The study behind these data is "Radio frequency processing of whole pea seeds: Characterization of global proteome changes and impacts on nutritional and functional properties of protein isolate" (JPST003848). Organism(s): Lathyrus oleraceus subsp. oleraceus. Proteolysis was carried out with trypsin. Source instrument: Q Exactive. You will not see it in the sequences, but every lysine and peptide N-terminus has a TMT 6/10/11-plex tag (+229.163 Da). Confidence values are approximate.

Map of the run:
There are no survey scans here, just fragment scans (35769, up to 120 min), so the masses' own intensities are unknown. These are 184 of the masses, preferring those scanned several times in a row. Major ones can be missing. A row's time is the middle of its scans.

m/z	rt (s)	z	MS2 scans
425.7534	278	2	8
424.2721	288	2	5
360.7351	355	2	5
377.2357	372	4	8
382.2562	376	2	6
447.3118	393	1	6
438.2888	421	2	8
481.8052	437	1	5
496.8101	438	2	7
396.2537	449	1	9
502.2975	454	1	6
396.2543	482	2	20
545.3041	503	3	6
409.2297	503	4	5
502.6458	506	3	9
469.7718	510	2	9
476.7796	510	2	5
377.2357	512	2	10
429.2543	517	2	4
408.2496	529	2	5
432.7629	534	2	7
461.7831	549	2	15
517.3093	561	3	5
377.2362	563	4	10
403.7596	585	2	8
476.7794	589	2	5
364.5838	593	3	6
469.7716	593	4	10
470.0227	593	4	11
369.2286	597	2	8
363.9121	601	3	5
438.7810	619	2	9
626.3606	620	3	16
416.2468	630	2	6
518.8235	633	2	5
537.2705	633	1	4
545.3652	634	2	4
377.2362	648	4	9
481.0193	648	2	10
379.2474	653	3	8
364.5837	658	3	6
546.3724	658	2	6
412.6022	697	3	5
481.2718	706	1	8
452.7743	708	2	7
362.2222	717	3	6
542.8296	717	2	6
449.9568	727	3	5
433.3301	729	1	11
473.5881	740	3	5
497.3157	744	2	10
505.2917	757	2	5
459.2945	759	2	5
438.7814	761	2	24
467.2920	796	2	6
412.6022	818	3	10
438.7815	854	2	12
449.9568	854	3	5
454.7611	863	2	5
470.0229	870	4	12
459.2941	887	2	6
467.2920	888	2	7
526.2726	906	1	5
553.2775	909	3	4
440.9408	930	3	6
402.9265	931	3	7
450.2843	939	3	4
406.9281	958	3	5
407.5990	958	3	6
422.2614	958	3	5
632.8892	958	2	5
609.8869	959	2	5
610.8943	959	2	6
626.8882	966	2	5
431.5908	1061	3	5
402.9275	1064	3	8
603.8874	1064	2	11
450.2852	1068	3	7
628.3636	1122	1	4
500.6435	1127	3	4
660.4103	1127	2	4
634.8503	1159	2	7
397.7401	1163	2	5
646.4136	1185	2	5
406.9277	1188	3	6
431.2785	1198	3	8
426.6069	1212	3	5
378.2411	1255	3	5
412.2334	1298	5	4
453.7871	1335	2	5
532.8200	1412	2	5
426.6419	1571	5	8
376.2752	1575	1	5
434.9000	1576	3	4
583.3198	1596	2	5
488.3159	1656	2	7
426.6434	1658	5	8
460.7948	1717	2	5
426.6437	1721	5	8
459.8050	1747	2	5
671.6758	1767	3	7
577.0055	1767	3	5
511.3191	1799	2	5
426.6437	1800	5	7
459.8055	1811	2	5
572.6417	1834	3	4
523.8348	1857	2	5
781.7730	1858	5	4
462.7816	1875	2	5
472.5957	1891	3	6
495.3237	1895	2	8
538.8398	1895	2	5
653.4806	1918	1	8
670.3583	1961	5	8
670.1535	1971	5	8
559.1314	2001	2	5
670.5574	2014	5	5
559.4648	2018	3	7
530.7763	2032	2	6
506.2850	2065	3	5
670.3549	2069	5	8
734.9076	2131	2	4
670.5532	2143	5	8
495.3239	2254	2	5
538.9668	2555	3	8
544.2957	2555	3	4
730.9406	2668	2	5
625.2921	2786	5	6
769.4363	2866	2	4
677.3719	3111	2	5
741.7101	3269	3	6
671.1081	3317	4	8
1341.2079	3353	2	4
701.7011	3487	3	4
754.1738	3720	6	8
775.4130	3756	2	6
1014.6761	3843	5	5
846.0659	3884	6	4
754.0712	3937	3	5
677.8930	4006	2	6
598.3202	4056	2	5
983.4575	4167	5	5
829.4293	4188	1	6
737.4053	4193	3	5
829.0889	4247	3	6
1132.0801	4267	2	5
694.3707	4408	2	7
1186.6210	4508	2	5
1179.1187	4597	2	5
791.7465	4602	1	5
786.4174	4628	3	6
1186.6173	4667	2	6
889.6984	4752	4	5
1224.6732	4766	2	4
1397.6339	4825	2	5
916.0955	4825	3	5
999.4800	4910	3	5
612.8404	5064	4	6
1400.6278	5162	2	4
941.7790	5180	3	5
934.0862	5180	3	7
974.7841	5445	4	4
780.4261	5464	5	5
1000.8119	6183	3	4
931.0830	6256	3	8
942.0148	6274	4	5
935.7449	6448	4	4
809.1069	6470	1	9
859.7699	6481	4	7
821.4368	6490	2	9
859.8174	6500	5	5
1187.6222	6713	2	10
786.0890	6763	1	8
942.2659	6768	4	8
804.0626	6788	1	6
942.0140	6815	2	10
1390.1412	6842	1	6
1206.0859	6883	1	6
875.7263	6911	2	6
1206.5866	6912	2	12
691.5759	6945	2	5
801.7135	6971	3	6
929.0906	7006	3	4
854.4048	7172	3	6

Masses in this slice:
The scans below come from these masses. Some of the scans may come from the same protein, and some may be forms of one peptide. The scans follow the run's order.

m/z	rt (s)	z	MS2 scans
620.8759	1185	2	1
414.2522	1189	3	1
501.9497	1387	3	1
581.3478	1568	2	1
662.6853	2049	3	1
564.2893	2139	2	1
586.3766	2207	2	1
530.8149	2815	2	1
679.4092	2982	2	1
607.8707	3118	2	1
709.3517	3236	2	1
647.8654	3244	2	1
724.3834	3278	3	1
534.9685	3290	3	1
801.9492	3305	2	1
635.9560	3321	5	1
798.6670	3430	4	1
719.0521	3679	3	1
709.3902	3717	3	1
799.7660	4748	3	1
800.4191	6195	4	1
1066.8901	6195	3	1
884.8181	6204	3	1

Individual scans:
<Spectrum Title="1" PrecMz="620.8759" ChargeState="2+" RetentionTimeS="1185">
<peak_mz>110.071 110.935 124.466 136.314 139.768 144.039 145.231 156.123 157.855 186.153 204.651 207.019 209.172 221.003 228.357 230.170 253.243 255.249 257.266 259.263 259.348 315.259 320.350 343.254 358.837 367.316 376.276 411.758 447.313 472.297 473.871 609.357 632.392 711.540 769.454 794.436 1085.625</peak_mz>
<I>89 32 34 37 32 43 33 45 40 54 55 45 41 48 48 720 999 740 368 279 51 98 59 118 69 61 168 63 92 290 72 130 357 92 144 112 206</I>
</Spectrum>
Ranked matches:
1. IEHGGAAK, very strong
Peak annotations: whole tag at 230.170 | y5 at 632.392 | b2 at 472.297 | y1 at 376.276 | y6 at 769.454 | b3 at 609.357 | b1 at 343.254 | b6 at 794.436 | a1 at 315.259 | y2 at 447.313 | immonium H at 110.071

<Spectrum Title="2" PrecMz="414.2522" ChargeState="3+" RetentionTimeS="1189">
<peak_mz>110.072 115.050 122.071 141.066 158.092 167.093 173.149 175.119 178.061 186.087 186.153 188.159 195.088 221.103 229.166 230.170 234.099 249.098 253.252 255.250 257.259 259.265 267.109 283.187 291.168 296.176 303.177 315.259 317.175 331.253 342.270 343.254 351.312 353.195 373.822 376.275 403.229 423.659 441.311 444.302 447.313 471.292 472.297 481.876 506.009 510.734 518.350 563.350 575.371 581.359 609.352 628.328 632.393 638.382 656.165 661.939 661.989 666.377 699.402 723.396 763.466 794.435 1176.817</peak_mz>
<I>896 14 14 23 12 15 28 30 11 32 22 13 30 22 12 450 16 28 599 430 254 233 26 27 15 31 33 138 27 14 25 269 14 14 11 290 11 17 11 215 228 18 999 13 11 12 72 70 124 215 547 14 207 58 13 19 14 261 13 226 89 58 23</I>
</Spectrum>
Same neutral mass as scan 1, at another charge and at about the same time. Recurring here: that scan's b1, b2, b3, b6, y1, y2 and y5.
Ranked matches:
1. IEHGGAAK, very strong
Peak annotations: b2 at 472.297 | immonium H at 110.072 | b3 at 609.352 | whole tag at 230.170 | y1 at 376.275 | b1 at 343.254 | b4 at 666.377 | y2 at 447.313 | b5 at 723.396 | a2 at 444.302 | a3 at 581.359 | y5 at 632.393 | a1 at 315.259 | y4 at 575.371 | y3 at 518.350 | a4 at 638.382 | b6 at 794.435 | int GGA at 186.087 | b3-18(2+) at 296.176 | int HG at 195.088 | int EH-18 at 249.098 | int EH at 267.109 | int HG-28 at 167.093 | int GG at 115.050 | b5-18(2+) at 353.195

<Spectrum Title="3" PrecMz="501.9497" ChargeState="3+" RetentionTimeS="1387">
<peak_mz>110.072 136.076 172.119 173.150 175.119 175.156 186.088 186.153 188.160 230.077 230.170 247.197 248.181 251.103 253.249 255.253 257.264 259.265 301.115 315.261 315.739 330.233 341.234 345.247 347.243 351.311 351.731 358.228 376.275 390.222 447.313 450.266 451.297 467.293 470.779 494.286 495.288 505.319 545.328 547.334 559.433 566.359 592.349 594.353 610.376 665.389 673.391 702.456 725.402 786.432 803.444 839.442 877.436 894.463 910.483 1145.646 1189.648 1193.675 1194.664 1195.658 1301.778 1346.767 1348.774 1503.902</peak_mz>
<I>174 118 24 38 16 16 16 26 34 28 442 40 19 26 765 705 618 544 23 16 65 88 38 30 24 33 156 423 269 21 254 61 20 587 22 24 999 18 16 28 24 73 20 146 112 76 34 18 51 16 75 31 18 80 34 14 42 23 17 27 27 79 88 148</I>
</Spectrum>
Ranked matches:
1. QHVANDYAK, very strong
Peak annotations: b2 at 495.288 | a2 at 467.293 | whole tag at 230.170 | b1 at 358.228 | y1 at 376.275 | y2 at 447.313 | immonium H at 110.072 | b3 at 594.353 | immonium Y at 136.076 | y3 at 610.376 | a1 at 330.233 | b6 at 894.463 | b4 at 665.389 | a3 at 566.359 | y4 at 725.402 | y6 at 910.483 | y5 at 839.442 | int ND at 230.077 | int AND at 301.115 | b5(2+) at 390.222 | b6-17 at 877.436 | int AN at 186.088

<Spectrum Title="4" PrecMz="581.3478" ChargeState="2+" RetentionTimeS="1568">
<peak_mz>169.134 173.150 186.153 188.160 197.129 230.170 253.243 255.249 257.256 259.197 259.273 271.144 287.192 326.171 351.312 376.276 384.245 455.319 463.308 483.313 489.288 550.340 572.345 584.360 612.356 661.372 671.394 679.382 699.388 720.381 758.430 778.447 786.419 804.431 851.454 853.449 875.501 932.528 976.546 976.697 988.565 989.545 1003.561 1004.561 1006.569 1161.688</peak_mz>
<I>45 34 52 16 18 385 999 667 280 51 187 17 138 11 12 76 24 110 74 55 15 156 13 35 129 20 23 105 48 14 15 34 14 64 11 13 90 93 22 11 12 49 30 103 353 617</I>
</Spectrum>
Ranked matches:
1. GPVESSK, very strong
Peak annotations: p at 1161.688 | whole tag at 230.170 | y3 at 550.340 | b1 at 287.192 | b4 at 612.356 | a3 at 455.319 | y4 at 679.382 | y6 at 875.501 | y1 at 376.276 | y2 at 463.308 | b3 at 483.313 | a1 at 259.197 | b5 at 699.388 | a4 at 584.360 | y5 at 778.447 | b2 at 384.245 | a5 at 671.394 | y4-18 at 661.372 | a6 at 758.430 | b6 at 786.419 | p-18(2+) at 572.345 | int PVE at 326.171

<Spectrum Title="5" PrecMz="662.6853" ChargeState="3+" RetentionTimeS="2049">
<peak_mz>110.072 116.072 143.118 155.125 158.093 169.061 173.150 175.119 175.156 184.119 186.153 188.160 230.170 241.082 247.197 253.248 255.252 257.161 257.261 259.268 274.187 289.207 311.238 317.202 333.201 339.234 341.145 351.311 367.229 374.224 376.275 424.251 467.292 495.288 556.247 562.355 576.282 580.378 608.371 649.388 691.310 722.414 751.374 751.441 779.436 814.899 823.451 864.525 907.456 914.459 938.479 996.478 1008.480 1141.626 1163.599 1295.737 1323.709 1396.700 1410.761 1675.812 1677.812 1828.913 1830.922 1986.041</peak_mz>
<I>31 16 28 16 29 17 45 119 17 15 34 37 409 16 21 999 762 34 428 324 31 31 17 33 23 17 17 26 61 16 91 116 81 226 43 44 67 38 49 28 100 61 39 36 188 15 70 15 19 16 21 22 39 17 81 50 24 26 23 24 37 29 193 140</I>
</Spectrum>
Ranked matches:
1. SGSDDKDSSSWK, strong
Peak annotations: whole tag at 230.170 | p at 1986.041 | b5 at 691.310 | y1 at 376.275 | b7 at 1163.599 | y5 at 823.451 | b4 at 576.282 | y7 at 1295.737 | y2 at 562.355 | b1 at 317.202 | a1 at 289.207 | y3 at 649.388 | y8 at 1410.761 | y6 at 938.479 | b2 at 374.224

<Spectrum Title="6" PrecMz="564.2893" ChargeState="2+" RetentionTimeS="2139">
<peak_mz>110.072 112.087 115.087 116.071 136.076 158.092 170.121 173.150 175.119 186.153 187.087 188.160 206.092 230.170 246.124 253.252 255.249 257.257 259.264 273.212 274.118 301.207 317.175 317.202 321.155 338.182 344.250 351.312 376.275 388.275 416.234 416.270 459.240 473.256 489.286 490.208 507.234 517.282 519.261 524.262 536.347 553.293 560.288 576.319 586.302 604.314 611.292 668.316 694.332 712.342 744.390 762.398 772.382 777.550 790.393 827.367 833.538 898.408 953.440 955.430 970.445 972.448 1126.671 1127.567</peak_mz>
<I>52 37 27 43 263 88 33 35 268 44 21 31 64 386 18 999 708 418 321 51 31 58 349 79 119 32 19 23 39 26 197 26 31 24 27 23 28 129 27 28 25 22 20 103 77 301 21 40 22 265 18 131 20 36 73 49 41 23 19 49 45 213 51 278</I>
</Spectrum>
Ranked matches:
1. ADTSWYR, very strong
Peak annotations: whole tag at 230.170 | b4 at 604.314 | p at 1127.567 | y1 at 175.119 | y5 at 712.342 | immonium Y at 136.076 | b2 at 416.234 | a5 at 762.398 | b3 at 517.282 | y2-17 at 321.155 | a4 at 576.319 | y1-17 at 158.092 | b4-18 at 586.302 | b5 at 790.393 | b1 at 301.207 | a1 at 273.212 | y6 at 827.367 | immonium R-17 at 112.087 | y2 at 338.182 | y3 at 524.262 | y3-17 at 507.234 | a3 at 489.286 | y5-18 at 694.332 | y4 at 611.292 | b5-18 at 772.382

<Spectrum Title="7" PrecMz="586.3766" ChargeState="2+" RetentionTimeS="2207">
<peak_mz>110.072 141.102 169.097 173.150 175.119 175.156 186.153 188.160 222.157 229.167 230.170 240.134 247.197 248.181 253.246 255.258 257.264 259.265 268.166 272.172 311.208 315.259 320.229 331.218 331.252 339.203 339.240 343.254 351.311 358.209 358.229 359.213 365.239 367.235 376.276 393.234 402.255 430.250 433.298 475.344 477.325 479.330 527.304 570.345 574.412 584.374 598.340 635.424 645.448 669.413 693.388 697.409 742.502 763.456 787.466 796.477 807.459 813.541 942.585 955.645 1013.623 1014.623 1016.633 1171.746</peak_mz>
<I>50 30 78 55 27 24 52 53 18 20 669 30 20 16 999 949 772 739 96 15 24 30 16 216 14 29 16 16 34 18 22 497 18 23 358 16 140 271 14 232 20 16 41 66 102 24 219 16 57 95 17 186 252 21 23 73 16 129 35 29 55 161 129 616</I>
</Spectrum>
Ranked matches:
1. EAPAVVK, very strong
Peak annotations: whole tag at 230.170 | p at 1171.746 | b1 at 359.213 | y1 at 376.276 | b2 at 430.250 | y5 at 742.502 | y2 at 475.344 | b4 at 598.340 | a1 at 331.218 | b5 at 697.409 | a2 at 402.255 | y6 at 813.541 | y3 at 574.412 | int PAV at 268.166 | a5 at 669.413 | b6 at 796.477 | a4 at 570.345 | y4 at 645.448 | b3 at 527.304 | int APA at 240.134 | int APAV at 339.203 | int PAVV at 367.235

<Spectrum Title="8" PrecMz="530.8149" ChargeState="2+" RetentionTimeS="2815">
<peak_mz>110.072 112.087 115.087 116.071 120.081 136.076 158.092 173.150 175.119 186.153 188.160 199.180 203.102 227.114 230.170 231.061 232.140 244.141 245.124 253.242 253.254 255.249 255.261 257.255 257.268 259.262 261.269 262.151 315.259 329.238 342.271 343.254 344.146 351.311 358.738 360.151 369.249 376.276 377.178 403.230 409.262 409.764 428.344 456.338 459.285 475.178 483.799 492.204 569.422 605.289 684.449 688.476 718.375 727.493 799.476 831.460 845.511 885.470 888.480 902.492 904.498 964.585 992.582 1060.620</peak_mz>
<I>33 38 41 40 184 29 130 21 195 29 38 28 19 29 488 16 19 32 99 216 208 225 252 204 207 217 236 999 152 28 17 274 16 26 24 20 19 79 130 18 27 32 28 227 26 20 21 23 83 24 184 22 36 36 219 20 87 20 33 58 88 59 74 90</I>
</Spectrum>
Ranked matches:
1. LLLDDSR, very strong
Peak annotations: y2 at 262.151 | whole tag at 230.170 | b1 at 343.254 | b2 at 456.338 | b5 at 799.476 | y1 at 175.119 | b4 at 684.449 | a1 at 315.259 | y1-17 at 158.092 | y3 at 377.178 | y2-17 at 245.124 | p at 1060.620 | b3 at 569.422 | immonium R-17 at 112.087 | y6 at 718.375 | y2-18 at 244.141 | a2 at 428.344 | y5 at 605.289 | y4 at 492.204 | y3-17 at 360.151 | y4-17 at 475.178 | int LDD at 344.146 | int DD at 231.061

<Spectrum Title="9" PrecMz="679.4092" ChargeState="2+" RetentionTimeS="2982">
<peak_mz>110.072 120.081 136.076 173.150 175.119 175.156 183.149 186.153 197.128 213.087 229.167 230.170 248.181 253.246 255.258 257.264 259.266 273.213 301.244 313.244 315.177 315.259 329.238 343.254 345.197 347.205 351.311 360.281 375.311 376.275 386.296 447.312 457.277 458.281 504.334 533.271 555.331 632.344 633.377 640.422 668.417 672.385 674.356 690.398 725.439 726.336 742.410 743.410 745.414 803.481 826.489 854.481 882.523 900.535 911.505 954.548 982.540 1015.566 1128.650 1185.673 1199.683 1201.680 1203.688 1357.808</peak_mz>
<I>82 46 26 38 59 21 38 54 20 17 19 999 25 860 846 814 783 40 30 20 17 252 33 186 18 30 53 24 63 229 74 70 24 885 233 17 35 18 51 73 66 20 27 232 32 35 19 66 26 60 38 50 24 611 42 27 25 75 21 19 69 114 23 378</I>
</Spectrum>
Ranked matches:
1. IDPLGEGAK, very strong
Peak annotations: whole tag at 230.170 | b2 at 458.281 | y7 at 900.535 | p at 1357.808 | a1 at 315.259 | y3 at 504.334 | y5 at 690.398 | y1 at 376.275 | b1 at 343.254 | y8 at 1015.566 | a4 at 640.422 | y2 at 447.312 | b4 at 668.417 | y6 at 803.481 | y4 at 633.377 | b6 at 854.481 | b7 at 911.505 | a6 at 826.489 | b3 at 555.331 | b5 at 725.439 | a8 at 954.548 | b8 at 982.540 | y7-18 at 882.523 | y5-18 at 672.385

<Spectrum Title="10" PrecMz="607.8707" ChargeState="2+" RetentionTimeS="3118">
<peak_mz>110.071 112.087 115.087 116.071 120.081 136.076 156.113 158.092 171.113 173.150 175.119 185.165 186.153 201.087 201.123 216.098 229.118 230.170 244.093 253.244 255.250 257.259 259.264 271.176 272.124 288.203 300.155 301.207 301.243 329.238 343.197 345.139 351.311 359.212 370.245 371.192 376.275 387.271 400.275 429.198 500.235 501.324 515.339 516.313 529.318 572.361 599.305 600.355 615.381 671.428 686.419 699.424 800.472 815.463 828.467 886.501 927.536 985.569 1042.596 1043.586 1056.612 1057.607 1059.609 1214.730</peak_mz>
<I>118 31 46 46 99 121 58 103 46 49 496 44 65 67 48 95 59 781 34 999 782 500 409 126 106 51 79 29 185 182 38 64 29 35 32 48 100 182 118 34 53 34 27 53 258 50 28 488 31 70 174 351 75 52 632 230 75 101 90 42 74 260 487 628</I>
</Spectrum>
Ranked matches:
1. VAEAVEVLR, very strong
Peak annotations: whole tag at 230.170 | b6 at 828.467 | p at 1214.730 | y1 at 175.119 | b4 at 600.355 | b5 at 699.424 | b3 at 529.318 | y8 at 886.501 | a1 at 301.243 | y3 at 387.271 | b1 at 329.238 | y6 at 686.419 | y2-17 at 271.176 | b2 at 400.275 | int AEA at 272.124 | y1-17 at 158.092 | int EAV at 300.155 | b7 at 927.536 | a6 at 800.472 | a5 at 671.428 | y4 at 516.313 | y7 at 815.463 | y2 at 288.203 | a4 at 572.361 | int AEAV at 371.192 | int EAVE at 429.198 | a3 at 501.324 | y3-17 at 370.245 | immonium R-17 at 112.087 | y5 at 615.381

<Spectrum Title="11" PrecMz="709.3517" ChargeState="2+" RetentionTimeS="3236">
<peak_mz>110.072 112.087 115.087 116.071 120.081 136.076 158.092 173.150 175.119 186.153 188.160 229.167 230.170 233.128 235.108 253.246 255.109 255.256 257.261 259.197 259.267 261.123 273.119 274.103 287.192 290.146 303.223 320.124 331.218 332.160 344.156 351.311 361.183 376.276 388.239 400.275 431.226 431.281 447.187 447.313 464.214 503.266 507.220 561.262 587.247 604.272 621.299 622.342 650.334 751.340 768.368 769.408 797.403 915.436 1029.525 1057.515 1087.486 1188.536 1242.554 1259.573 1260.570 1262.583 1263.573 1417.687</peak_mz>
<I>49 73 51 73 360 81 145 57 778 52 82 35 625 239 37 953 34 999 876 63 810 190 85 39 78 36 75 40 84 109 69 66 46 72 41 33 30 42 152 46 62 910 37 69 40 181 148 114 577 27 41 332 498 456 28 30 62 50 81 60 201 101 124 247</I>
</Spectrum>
Ranked matches:
1. TGDFFPYADR, very strong
Peak annotations: b3 at 503.266 | y1 at 175.119 | whole tag at 230.170 | b4 at 650.334 | b5 at 797.403 | y7 at 915.436 | immonium F at 120.081 | a5 at 769.408 | p at 1417.687 | y5-17 at 604.272 | int PYAD at 447.187 | y5 at 621.299 | y1-17 at 158.092 | a4 at 622.342 | int PYA at 332.160 | y2-17 at 273.119 | b1 at 331.218 | immonium Y at 136.076 | a1 at 303.223 | immonium R-17 at 112.087 | y3-17 at 344.156 | y9 at 1087.486 | y3 at 361.183 | y6 at 768.368 | b2 at 388.239 | int GDF at 320.124 | y4-17 at 507.220 | y2 at 290.146 | b7 at 1057.515 | a7 at 1029.525 | y6-17 at 751.340

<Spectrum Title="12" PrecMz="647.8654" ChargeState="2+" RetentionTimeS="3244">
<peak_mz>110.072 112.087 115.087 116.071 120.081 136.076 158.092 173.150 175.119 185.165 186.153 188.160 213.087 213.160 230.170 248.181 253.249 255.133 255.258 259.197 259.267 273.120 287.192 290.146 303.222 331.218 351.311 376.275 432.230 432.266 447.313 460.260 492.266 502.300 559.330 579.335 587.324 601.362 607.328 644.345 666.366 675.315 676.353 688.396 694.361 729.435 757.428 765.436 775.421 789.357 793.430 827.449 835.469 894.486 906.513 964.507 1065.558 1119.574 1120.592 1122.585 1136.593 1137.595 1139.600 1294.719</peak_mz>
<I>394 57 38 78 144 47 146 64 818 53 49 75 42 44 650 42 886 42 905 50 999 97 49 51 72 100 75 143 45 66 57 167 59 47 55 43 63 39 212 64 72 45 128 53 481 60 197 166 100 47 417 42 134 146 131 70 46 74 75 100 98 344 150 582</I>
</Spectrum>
Ranked matches:
1. TEFSVLVDR, very strong
Peak annotations: y1 at 175.119 | whole tag at 230.170 | p at 1294.719 | b4 at 694.361 | b5 at 793.430 | b3 at 607.328 | b2 at 460.260 | a5 at 765.436 | y1-17 at 158.092 | immonium F at 120.081 | y7 at 835.469 | b6 at 906.513 | b4-18 at 676.353 | b1 at 331.218 | b5-18 at 775.421 | y2-17 at 273.120 | a4 at 666.366 | a1 at 303.222 | y8 at 964.507 | a2 at 432.266 | immonium R-17 at 112.087 | y6 at 688.396 | y2 at 290.146 | y4 at 502.300 | a3 at 579.335 | y5 at 601.362

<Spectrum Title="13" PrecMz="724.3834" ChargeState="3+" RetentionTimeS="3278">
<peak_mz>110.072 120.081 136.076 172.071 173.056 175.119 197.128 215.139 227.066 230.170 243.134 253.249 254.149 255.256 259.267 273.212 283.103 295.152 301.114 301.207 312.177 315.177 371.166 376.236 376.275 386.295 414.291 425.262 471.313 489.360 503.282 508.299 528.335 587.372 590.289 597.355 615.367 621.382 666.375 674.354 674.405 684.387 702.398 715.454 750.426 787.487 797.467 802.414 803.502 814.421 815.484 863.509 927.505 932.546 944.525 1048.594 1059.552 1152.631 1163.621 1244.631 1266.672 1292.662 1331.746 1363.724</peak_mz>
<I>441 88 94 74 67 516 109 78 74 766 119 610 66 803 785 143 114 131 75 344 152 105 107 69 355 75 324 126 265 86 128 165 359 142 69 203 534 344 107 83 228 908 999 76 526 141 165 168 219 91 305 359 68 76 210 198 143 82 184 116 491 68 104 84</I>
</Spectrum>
Ranked matches:
1. AIGGSSLEDGQIELM(+15.99)LHR, very strong
Peak annotations: b6 at 702.398 | b6-18 at 684.387 | whole tag at 230.170 | b5 at 615.367 | y6-64 at 750.426 | y1 at 175.119 | immonium H at 110.072 | b4 at 528.335 | y7-64 at 863.509 | y5-64 at 621.382 | b1 at 301.207 | b2 at 414.291 | b7 at 815.484 | b3 at 471.313 | a6 at 674.405 | b8 at 944.525 | b5-18 at 597.355 | y9-64 at 1048.594 | y10-64 at 1163.621 | b7-18 at 797.467 | y4-64 at 508.299 | y2 at 312.177 | b9 at 1059.552 | a1 at 273.212 | a5 at 587.372 | a7 at 787.487 | y2-17 at 295.152 | y3 at 425.262 | int LE at 243.134 | b11 at 1244.631 | y6 at 814.421 | int LE-28 at 215.139 | a2 at 386.295 | int DGQ at 301.114 | y11-64 at 1292.662 | y7 at 927.505 | int DG at 173.056

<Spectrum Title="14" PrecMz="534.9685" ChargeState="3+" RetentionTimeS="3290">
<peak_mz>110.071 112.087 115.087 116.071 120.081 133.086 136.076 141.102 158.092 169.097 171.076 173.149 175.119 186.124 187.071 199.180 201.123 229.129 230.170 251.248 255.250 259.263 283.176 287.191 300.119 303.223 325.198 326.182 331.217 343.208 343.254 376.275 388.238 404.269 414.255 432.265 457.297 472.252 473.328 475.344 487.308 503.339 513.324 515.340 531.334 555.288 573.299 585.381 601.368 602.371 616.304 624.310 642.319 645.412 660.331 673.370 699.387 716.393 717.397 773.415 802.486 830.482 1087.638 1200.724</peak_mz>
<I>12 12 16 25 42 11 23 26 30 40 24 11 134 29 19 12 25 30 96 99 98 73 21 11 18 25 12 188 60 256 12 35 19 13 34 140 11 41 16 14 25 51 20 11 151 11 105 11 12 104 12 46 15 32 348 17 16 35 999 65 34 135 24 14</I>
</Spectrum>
Ranked matches:
1. TTVADLISTEPAR, very strong
Peak annotations: b5 at 717.397 | y6 at 660.331 | y3 at 343.208 | y3-17 at 326.182 | b3 at 531.334 | b2 at 432.265 | b6 at 830.482 | y1 at 175.119 | y5 at 573.299 | b4 at 602.371 | whole tag at 230.170 | y7 at 773.415 | b1 at 331.217 | a3 at 503.339 | y4 at 472.252 | int PA at 169.097 | a6 at 802.486 | b2-18 at 414.255 | y2-17 at 229.129 | y1-17 at 158.092 | int PA-28 at 141.102 | int TV at 201.123 | a1 at 303.223 | b3-18 at 513.324 | int AD at 187.071 | b5-18 at 699.387 | y6-18 at 642.319 | a2 at 404.269 | immonium R-17 at 112.087 | y3-18 at 325.198 | y5-18 at 555.288

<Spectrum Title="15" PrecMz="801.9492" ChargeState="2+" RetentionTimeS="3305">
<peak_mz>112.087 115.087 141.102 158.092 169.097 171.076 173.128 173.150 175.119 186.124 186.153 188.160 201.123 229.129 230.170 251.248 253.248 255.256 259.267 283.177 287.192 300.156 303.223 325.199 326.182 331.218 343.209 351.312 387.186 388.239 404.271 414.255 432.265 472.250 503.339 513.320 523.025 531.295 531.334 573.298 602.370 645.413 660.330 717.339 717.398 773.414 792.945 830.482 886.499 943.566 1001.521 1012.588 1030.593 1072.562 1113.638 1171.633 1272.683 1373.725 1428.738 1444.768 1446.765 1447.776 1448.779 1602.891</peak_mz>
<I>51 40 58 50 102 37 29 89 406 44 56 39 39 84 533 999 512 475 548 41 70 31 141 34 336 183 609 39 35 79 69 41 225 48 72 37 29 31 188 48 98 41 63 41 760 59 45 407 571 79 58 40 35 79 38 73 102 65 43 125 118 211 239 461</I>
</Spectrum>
The same neutral mass as scan 14, at another charge and at about the same time. Shared peaks include scan 14's b5, b6, y1, y3, y4, y5, y6 and y7.
Ranked matches:
1. TTVADLISTEPAR, very strong
Peak annotations: b5 at 717.398 | y3 at 343.209 | y8 at 886.499 | whole tag at 230.170 | p at 1602.891 | b6 at 830.482 | y1 at 175.119 | y3-17 at 326.182 | b2 at 432.265 | b3 at 531.334 | b1 at 331.218 | a1 at 303.223 | int PA at 169.097 | y12 at 1272.683 | b4 at 602.370 | y2-17 at 229.129 | b7 at 943.566 | y10 at 1072.562 | y11 at 1171.633 | a3 at 503.339 | a2 at 404.271 | y6 at 660.330 | y7 at 773.414 | y9 at 1001.521 | int PA-28 at 141.102 | immonium R-17 at 112.087 | y1-17 at 158.092 | y4 at 472.250 | y5 at 573.298 | p-18(2+) at 792.945 | b2-18 at 414.255 | b8-18 at 1012.588 | int TV at 201.123 | b9-18 at 1113.638 | b3-18 at 513.320 | int TVAD at 387.186 | b8 at 1030.593 | y3-18 at 325.199 | int ADL at 300.156 | int TV-28 at 173.128

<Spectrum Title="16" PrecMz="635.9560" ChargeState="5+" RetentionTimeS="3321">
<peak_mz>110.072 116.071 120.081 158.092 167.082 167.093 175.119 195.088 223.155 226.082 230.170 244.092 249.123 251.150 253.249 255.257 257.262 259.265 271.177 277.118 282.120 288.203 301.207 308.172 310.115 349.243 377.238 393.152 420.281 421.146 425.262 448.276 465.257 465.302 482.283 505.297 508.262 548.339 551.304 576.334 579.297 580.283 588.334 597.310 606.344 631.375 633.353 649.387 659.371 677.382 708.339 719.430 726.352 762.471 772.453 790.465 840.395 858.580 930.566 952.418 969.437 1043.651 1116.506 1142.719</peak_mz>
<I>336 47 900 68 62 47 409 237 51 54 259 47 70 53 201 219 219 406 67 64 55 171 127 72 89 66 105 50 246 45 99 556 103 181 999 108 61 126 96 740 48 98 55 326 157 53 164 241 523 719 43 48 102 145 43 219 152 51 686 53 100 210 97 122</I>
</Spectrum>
Ranked matches:
1. KVEDIVPIATGHEREELQAQIEGR, weak
Peak annotations: b4 at 930.566 | y1 at 175.119 | immonium H at 110.072 | whole tag at 230.170 | b5 at 1043.651 | b6 at 1142.719 | y1-17 at 158.092

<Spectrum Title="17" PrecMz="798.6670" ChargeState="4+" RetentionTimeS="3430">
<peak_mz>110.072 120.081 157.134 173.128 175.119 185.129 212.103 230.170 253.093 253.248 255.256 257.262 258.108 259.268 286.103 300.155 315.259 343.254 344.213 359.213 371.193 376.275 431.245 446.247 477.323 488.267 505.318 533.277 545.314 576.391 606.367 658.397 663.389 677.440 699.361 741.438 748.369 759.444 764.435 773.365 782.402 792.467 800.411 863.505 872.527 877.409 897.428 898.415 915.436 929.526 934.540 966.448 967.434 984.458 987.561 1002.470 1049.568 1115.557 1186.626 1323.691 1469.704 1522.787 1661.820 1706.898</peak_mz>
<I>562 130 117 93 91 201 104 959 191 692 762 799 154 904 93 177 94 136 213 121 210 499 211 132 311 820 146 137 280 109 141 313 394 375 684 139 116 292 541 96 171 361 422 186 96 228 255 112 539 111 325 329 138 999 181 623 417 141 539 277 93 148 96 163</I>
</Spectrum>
Ranked matches:
1. NSGPNTDSLADALAIAQHHDAVTGTEK, very strong
Peak annotations: b8-18 at 984.458 | whole tag at 230.170 | b3 at 488.267 | b5 at 699.361 | b8 at 1002.470 | immonium H at 110.072 | y5 at 764.435 | b7 at 915.436 | y9 at 1186.626 | y1 at 376.275 | b6 at 800.411 | y8 at 1049.568 | y4 at 663.389 | y7 at 934.540 | y10 at 1323.691 | b7-18 at 897.428 | b1 at 344.213 | b2 at 431.245 | int LADA at 371.193 | int LA at 185.129 | int HD at 253.093 | y6 at 863.505 | int LAD at 300.155 | b6-18 at 782.402 | y14 at 1706.898 | int ADA at 258.108 | y12 at 1522.787 | y2 at 505.318 | y3 at 606.367 | b9 at 1115.557 | int LA-28 at 157.134 | b7-17 at 898.415 | int PN at 212.103
Apparently also in the isolation window: ESVLTLDNTNFHDTVTK, 3+, precursor 798.10. Ions: b2 at 446.247 | y2 at 477.323 | b3 at 545.314 | y3 at 576.391 | b4 at 658.397 | y4 at 677.440 | b5 at 759.444 | y5 at 792.467 | b6 at 872.527 | y6 at 929.526 | b7 at 987.561

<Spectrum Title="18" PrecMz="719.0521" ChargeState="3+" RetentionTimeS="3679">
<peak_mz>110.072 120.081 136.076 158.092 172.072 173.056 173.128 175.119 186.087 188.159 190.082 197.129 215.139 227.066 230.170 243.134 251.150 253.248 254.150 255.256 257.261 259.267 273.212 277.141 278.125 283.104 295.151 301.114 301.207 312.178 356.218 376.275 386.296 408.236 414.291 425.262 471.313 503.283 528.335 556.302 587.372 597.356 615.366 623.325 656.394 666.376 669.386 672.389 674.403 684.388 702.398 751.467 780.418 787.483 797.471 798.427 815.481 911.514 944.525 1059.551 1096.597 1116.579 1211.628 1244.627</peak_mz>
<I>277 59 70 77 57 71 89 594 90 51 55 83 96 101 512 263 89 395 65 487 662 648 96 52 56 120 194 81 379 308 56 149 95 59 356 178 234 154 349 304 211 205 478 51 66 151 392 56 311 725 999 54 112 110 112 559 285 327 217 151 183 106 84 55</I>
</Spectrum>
Relative to scan 13, this peptide measures about 15.99 Da lighter. Shared peaks include that scan's b6, b7, b8, b9, b11, y1, y2 and y3. Shifted by that mass: scan 13's y6 to 798.427, y7 to 911.514.
Ranked matches:
1. AIGGSSLEDGQIELMLHR, very strong
Peak annotations: b6 at 702.398 | b6-18 at 684.388 | y1 at 175.119 | y6 at 798.427 | whole tag at 230.170 | b5 at 615.366 | y5 at 669.386 | b1 at 301.207 | b2 at 414.291 | b4 at 528.335 | y7 at 911.514 | a6 at 674.403 | y2 at 312.178 | y4 at 556.302 | b7 at 815.481 | immonium H at 110.072 | int LE at 243.134 | b3 at 471.313 | b8 at 944.525 | a5 at 587.372 | b5-18 at 597.356 | y2-17 at 295.151 | y9 at 1096.597 | y3 at 425.262 | b9 at 1059.551 | b7-18 at 797.471 | y6-18 at 780.418 | a7 at 787.483 | b10 at 1116.579 | a1 at 273.212 | int LE-28 at 215.139 | a2 at 386.296 | int GQ at 186.087 | int LH at 251.150 | y10 at 1211.628 | int DGQ at 301.114 | y1-17 at 158.092 | int DG at 173.056 | y3-17 at 408.236 | int IEL at 356.218 | b11 at 1244.627

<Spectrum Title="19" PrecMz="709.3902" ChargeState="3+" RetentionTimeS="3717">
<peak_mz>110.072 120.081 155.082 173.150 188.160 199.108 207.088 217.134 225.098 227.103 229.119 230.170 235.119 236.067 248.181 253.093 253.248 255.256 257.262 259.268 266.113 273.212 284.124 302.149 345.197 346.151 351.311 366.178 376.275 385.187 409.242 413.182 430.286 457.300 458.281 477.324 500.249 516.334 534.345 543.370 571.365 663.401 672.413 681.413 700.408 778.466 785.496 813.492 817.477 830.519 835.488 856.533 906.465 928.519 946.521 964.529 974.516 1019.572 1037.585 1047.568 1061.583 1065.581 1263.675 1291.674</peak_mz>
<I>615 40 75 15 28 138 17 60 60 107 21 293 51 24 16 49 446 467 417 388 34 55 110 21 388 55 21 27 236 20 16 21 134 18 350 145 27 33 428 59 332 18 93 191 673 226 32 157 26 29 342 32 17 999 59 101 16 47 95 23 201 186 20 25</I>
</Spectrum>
Ranked matches:
1. DILEIDHPEGPFGTK, very strong
Peak annotations: b6 at 928.519 | b4 at 700.408 | immonium H at 110.072 | y3 at 534.345 | b1 at 345.197 | b2 at 458.281 | y6 at 835.488 | b3 at 571.365 | whole tag at 230.170 | y1 at 376.275 | y5 at 778.466 | y8 at 1061.583 | y4 at 681.413 | b7 at 1065.581 | b5 at 813.492 | y2 at 477.324 | int PE-28 at 199.108 | a2 at 430.286 | int PEG at 284.124 | int PE at 227.103 | y7 at 964.529 | a7 at 1037.585 | a4 at 672.413 | int GP at 155.082 | int DH-28 at 225.098 | y7-18 at 946.521 | a3 at 543.370 | int HP at 235.119 | int DH at 253.093 | immonium F at 120.081 | int PEG-18 at 266.113 | y3-18 at 516.334 | a5 at 785.496 | int IDH at 366.178 | y6-18 at 817.477 | b9 at 1291.674 | b7-18 at 1047.568 | int GPF at 302.149 | int ID at 229.119 | a9 at 1263.675 | y4-18 at 663.401 | y6-18(2+) at 409.242

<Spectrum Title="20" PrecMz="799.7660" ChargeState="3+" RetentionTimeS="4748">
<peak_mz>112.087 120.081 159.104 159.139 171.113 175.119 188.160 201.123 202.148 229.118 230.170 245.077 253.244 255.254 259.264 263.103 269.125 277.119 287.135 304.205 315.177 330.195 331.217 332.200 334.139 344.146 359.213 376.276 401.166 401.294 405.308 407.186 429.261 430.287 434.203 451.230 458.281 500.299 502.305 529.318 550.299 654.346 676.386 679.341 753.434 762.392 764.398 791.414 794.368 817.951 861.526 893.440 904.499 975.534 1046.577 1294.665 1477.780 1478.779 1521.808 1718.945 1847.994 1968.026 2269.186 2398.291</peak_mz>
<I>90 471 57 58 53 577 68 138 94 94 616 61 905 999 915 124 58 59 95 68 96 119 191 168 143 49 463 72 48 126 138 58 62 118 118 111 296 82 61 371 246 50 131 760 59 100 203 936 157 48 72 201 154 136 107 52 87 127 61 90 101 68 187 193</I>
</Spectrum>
Ranked matches:
1. EVAFDIAAEKADEVFER, moderate
Peak annotations: b5 at 791.414 | y5 at 679.341 | whole tag at 230.170 | y1 at 175.119 | immonium F at 120.081 | b1 at 359.213 | b3 at 529.318 | b2 at 458.281 | y4 at 550.299 | a1 at 331.217 | y6 at 794.368 | b6 at 904.499 | int AFD at 334.139 | int DI-28 at 201.123 | b7 at 975.534 | b4 at 676.386 | int FD at 263.103 | a2 at 430.287 | y3-17 at 434.203 | y3 at 451.230 | b8 at 1046.577 | b13 at 1847.994 | y2-17 at 287.135 | int DI at 229.118 | immonium R-17 at 112.087 | b12 at 1718.945 | int DE at 245.077 | int FE at 277.119 | int VA at 171.113 | int DEV at 344.146

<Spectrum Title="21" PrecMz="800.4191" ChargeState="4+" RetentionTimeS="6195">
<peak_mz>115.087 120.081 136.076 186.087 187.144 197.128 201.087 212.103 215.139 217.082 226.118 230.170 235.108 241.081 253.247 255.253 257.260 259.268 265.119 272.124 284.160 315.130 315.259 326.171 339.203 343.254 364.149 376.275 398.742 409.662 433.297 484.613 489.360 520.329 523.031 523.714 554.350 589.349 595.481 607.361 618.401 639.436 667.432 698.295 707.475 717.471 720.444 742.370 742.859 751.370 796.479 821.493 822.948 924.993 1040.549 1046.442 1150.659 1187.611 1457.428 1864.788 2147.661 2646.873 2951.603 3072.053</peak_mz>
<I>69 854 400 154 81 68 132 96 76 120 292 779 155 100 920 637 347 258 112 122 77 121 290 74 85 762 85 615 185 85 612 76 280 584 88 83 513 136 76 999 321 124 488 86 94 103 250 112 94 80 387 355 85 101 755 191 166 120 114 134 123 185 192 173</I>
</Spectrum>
Ranked matches:
1. IPNLEEDFGQEAAEYLSELTLSSGK, very strong
Peak annotations: y4 at 607.361 | immonium F at 120.081 | whole tag at 230.170 | b1 at 343.254 | b7 at 1040.549 | y1 at 376.275 | y2 at 433.297 | y3 at 520.329 | b3 at 554.350 | b4 at 667.432 | immonium Y at 136.076 | b5 at 796.479 | y6 at 821.493 | a1 at 315.259 | y5 at 720.444 | y9 at 1150.659 | int GQ at 186.087 | y4-18 at 589.349 | int EA at 201.087 | a4 at 639.436 | int EAA at 272.124 | int GQE at 315.130 | b8 at 1187.611 | int SE at 217.082 | int PN at 212.103 | int PNLEED at 698.295 | int AEY at 364.149 | int LT-28 at 187.144 | int LT at 215.139 | int LT-18 at 197.128

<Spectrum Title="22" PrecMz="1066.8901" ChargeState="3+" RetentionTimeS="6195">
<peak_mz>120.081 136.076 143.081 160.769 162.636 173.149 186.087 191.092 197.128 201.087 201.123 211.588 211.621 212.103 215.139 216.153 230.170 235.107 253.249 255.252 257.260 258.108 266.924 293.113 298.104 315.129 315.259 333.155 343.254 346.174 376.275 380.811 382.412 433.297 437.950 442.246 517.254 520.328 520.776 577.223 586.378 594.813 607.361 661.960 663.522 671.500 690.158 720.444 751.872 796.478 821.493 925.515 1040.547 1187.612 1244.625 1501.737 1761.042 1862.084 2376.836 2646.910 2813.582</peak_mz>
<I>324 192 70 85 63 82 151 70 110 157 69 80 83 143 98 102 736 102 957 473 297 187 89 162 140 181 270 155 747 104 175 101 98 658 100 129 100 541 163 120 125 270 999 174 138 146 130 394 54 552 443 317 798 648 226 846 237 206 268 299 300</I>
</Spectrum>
Same neutral mass as scan 21, at another charge and at about the same time. The peaks in common include that scan's b7, b8, y1, y2, y3, y4, y5 and y6.
Ranked matches:
1. IPNLEEDFGQEAAEYLSELTLSSGK, very strong
Peak annotations: y4 at 607.361 | b11 at 1501.737 | b7 at 1040.547 | b1 at 343.254 | whole tag at 230.170 | y2 at 433.297 | b8 at 1187.612 | b5 at 796.478 | y3 at 520.328 | y6 at 821.493 | y5 at 720.444 | immonium F at 120.081 | b6 at 925.515 | a1 at 315.259 | b9 at 1244.625 | immonium Y at 136.076 | int QE at 258.108 | int GQE at 315.129 | y1 at 376.275 | int EY at 293.113 | int EA at 201.087 | int FGQ at 333.155 | int GQ at 186.087 | int PN at 212.103 | int LT-18 at 197.128 | int LT at 215.139 | int AA at 143.081 | int LS at 201.123

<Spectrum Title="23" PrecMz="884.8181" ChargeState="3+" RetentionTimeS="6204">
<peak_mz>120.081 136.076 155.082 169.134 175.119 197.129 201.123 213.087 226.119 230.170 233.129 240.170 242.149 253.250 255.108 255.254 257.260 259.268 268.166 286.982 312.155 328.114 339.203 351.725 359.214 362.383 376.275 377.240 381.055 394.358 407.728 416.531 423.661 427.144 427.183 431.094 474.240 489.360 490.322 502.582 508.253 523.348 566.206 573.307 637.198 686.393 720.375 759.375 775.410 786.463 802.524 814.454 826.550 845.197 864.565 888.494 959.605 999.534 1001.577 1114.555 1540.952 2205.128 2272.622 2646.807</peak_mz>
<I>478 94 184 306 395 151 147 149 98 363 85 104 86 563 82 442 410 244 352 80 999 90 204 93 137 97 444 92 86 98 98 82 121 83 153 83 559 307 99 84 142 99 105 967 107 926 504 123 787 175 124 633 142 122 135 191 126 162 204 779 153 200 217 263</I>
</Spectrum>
Ranked matches:
1. EDVLQANDPVDILLLPGLAFDR, very strong
Peak annotations: int DPV at 312.155 | b3 at 573.307 | b4 at 686.393 | y7 at 775.410 | b8 at 1114.555 | b5 at 814.454 | b2 at 474.240 | immonium F at 120.081 | y1 at 175.119 | whole tag at 230.170 | int LPG at 268.166 | int PGLA at 339.203 | y9 at 1001.577 | y8 at 888.494 | b7 at 999.534 | int DPVD at 427.183 | y4 at 508.253 | b1 at 359.214 | int GLA at 242.149

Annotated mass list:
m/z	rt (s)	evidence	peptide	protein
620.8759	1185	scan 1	IEHGGAAK	Polyadenylate-binding protein (A0A9D4WMI5)
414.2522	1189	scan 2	IEHGGAAK	Polyadenylate-binding protein (A0A9D4WMI5)
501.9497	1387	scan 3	QHVANDYAK	Alpha-mannosidase (A0A9D4XW30)
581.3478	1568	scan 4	GPVESSK	Ribonuclease (A0A9D4WM19)
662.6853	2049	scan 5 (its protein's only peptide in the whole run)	SGSDDKDSSSWK	acylaminoacyl-peptidase (A0A9D5A9E3) (rests on one peptide)
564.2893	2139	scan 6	ADTSWYR	Ribonuclease (A0A9D4WM19)
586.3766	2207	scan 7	EAPAVVK	coxVb
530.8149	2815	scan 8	LLLDDSR	Alpha-mannosidase (A0A9D4XW30)
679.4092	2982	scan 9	IDPLGEGAK	Alpha-mannosidase (A0A9D4XW30)
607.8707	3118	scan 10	VAEAVEVLR	Polyadenylate-binding protein (A0A9D4WMI5)
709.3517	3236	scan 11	TGDFFPYADR	Alpha-mannosidase (A0A9D4XW30)
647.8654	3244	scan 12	TEFSVLVDR	Alpha-mannosidase (A0A9D4XW30)
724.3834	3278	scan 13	AIGGSSLEDGQIELM(+15.99)LHR	Alpha-mannosidase (A0A9D4XW30)
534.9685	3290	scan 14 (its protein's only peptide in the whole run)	TTVADLISTEPAR	Dehydrin (A0A9D4WGN3) (rests on one peptide)
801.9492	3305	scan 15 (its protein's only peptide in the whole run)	TTVADLISTEPAR	Dehydrin (A0A9D4WGN3) (rests on one peptide)
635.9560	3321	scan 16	KVEDIVPIATGHEREELQAQIEGR (uncertain)	coxVb, if the peptide is right
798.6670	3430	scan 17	NSGPNTDSLADALAIAQHHDAVTGTEK	Alpha-mannosidase (A0A9D4XW30)
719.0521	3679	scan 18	AIGGSSLEDGQIELMLHR	Alpha-mannosidase (A0A9D4XW30)
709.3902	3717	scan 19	DILEIDHPEGPFGTK	coxVb
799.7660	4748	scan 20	EVAFDIAAEKADEVFER (uncertain)	-
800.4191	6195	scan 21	IPNLEEDFGQEAAEYLSELTLSSGK	Ribonuclease (A0A9D4WM19)
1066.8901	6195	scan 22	IPNLEEDFGQEAAEYLSELTLSSGK	Ribonuclease (A0A9D4WM19)
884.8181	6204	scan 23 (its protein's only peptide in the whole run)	EDVLQANDPVDILLLPGLAFDR	5-formyltetrahydrofolate cyclo-ligase (A0A9D5AFJ4) (rests on one peptide)

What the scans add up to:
- Scans 1, 2 and 10: 2 peptides of Polyadenylate-binding protein (KIW84_051447, A0A9D4WMI5). These scans cover residues 555-562 and 589-597 of its 622 residues.
- Scans 3, 8, 9, 11, 12, 13, 17 and 18: 7 peptides of Alpha-mannosidase (KIW84_033128, A0A9D4XW30). These scans cover residues 342-351, 391-426, 779-805, 807-813 and 842-850 of its 1015 residues.
- Scans 4, 6, 21 and 22: 3 peptides of Ribonuclease (KIW84_051821, A0A9D4WM19). These scans cover residues 793-799, 808-814 and 859-883 of its 989 residues.
- Scans 7 and 19: 2 peptides of Cytochrome c oxidase subunit 5b-2 (coxVb, Q0KKQ8). These scans cover residues 73-94 of its 155 residues. Scan 16 may belong here too.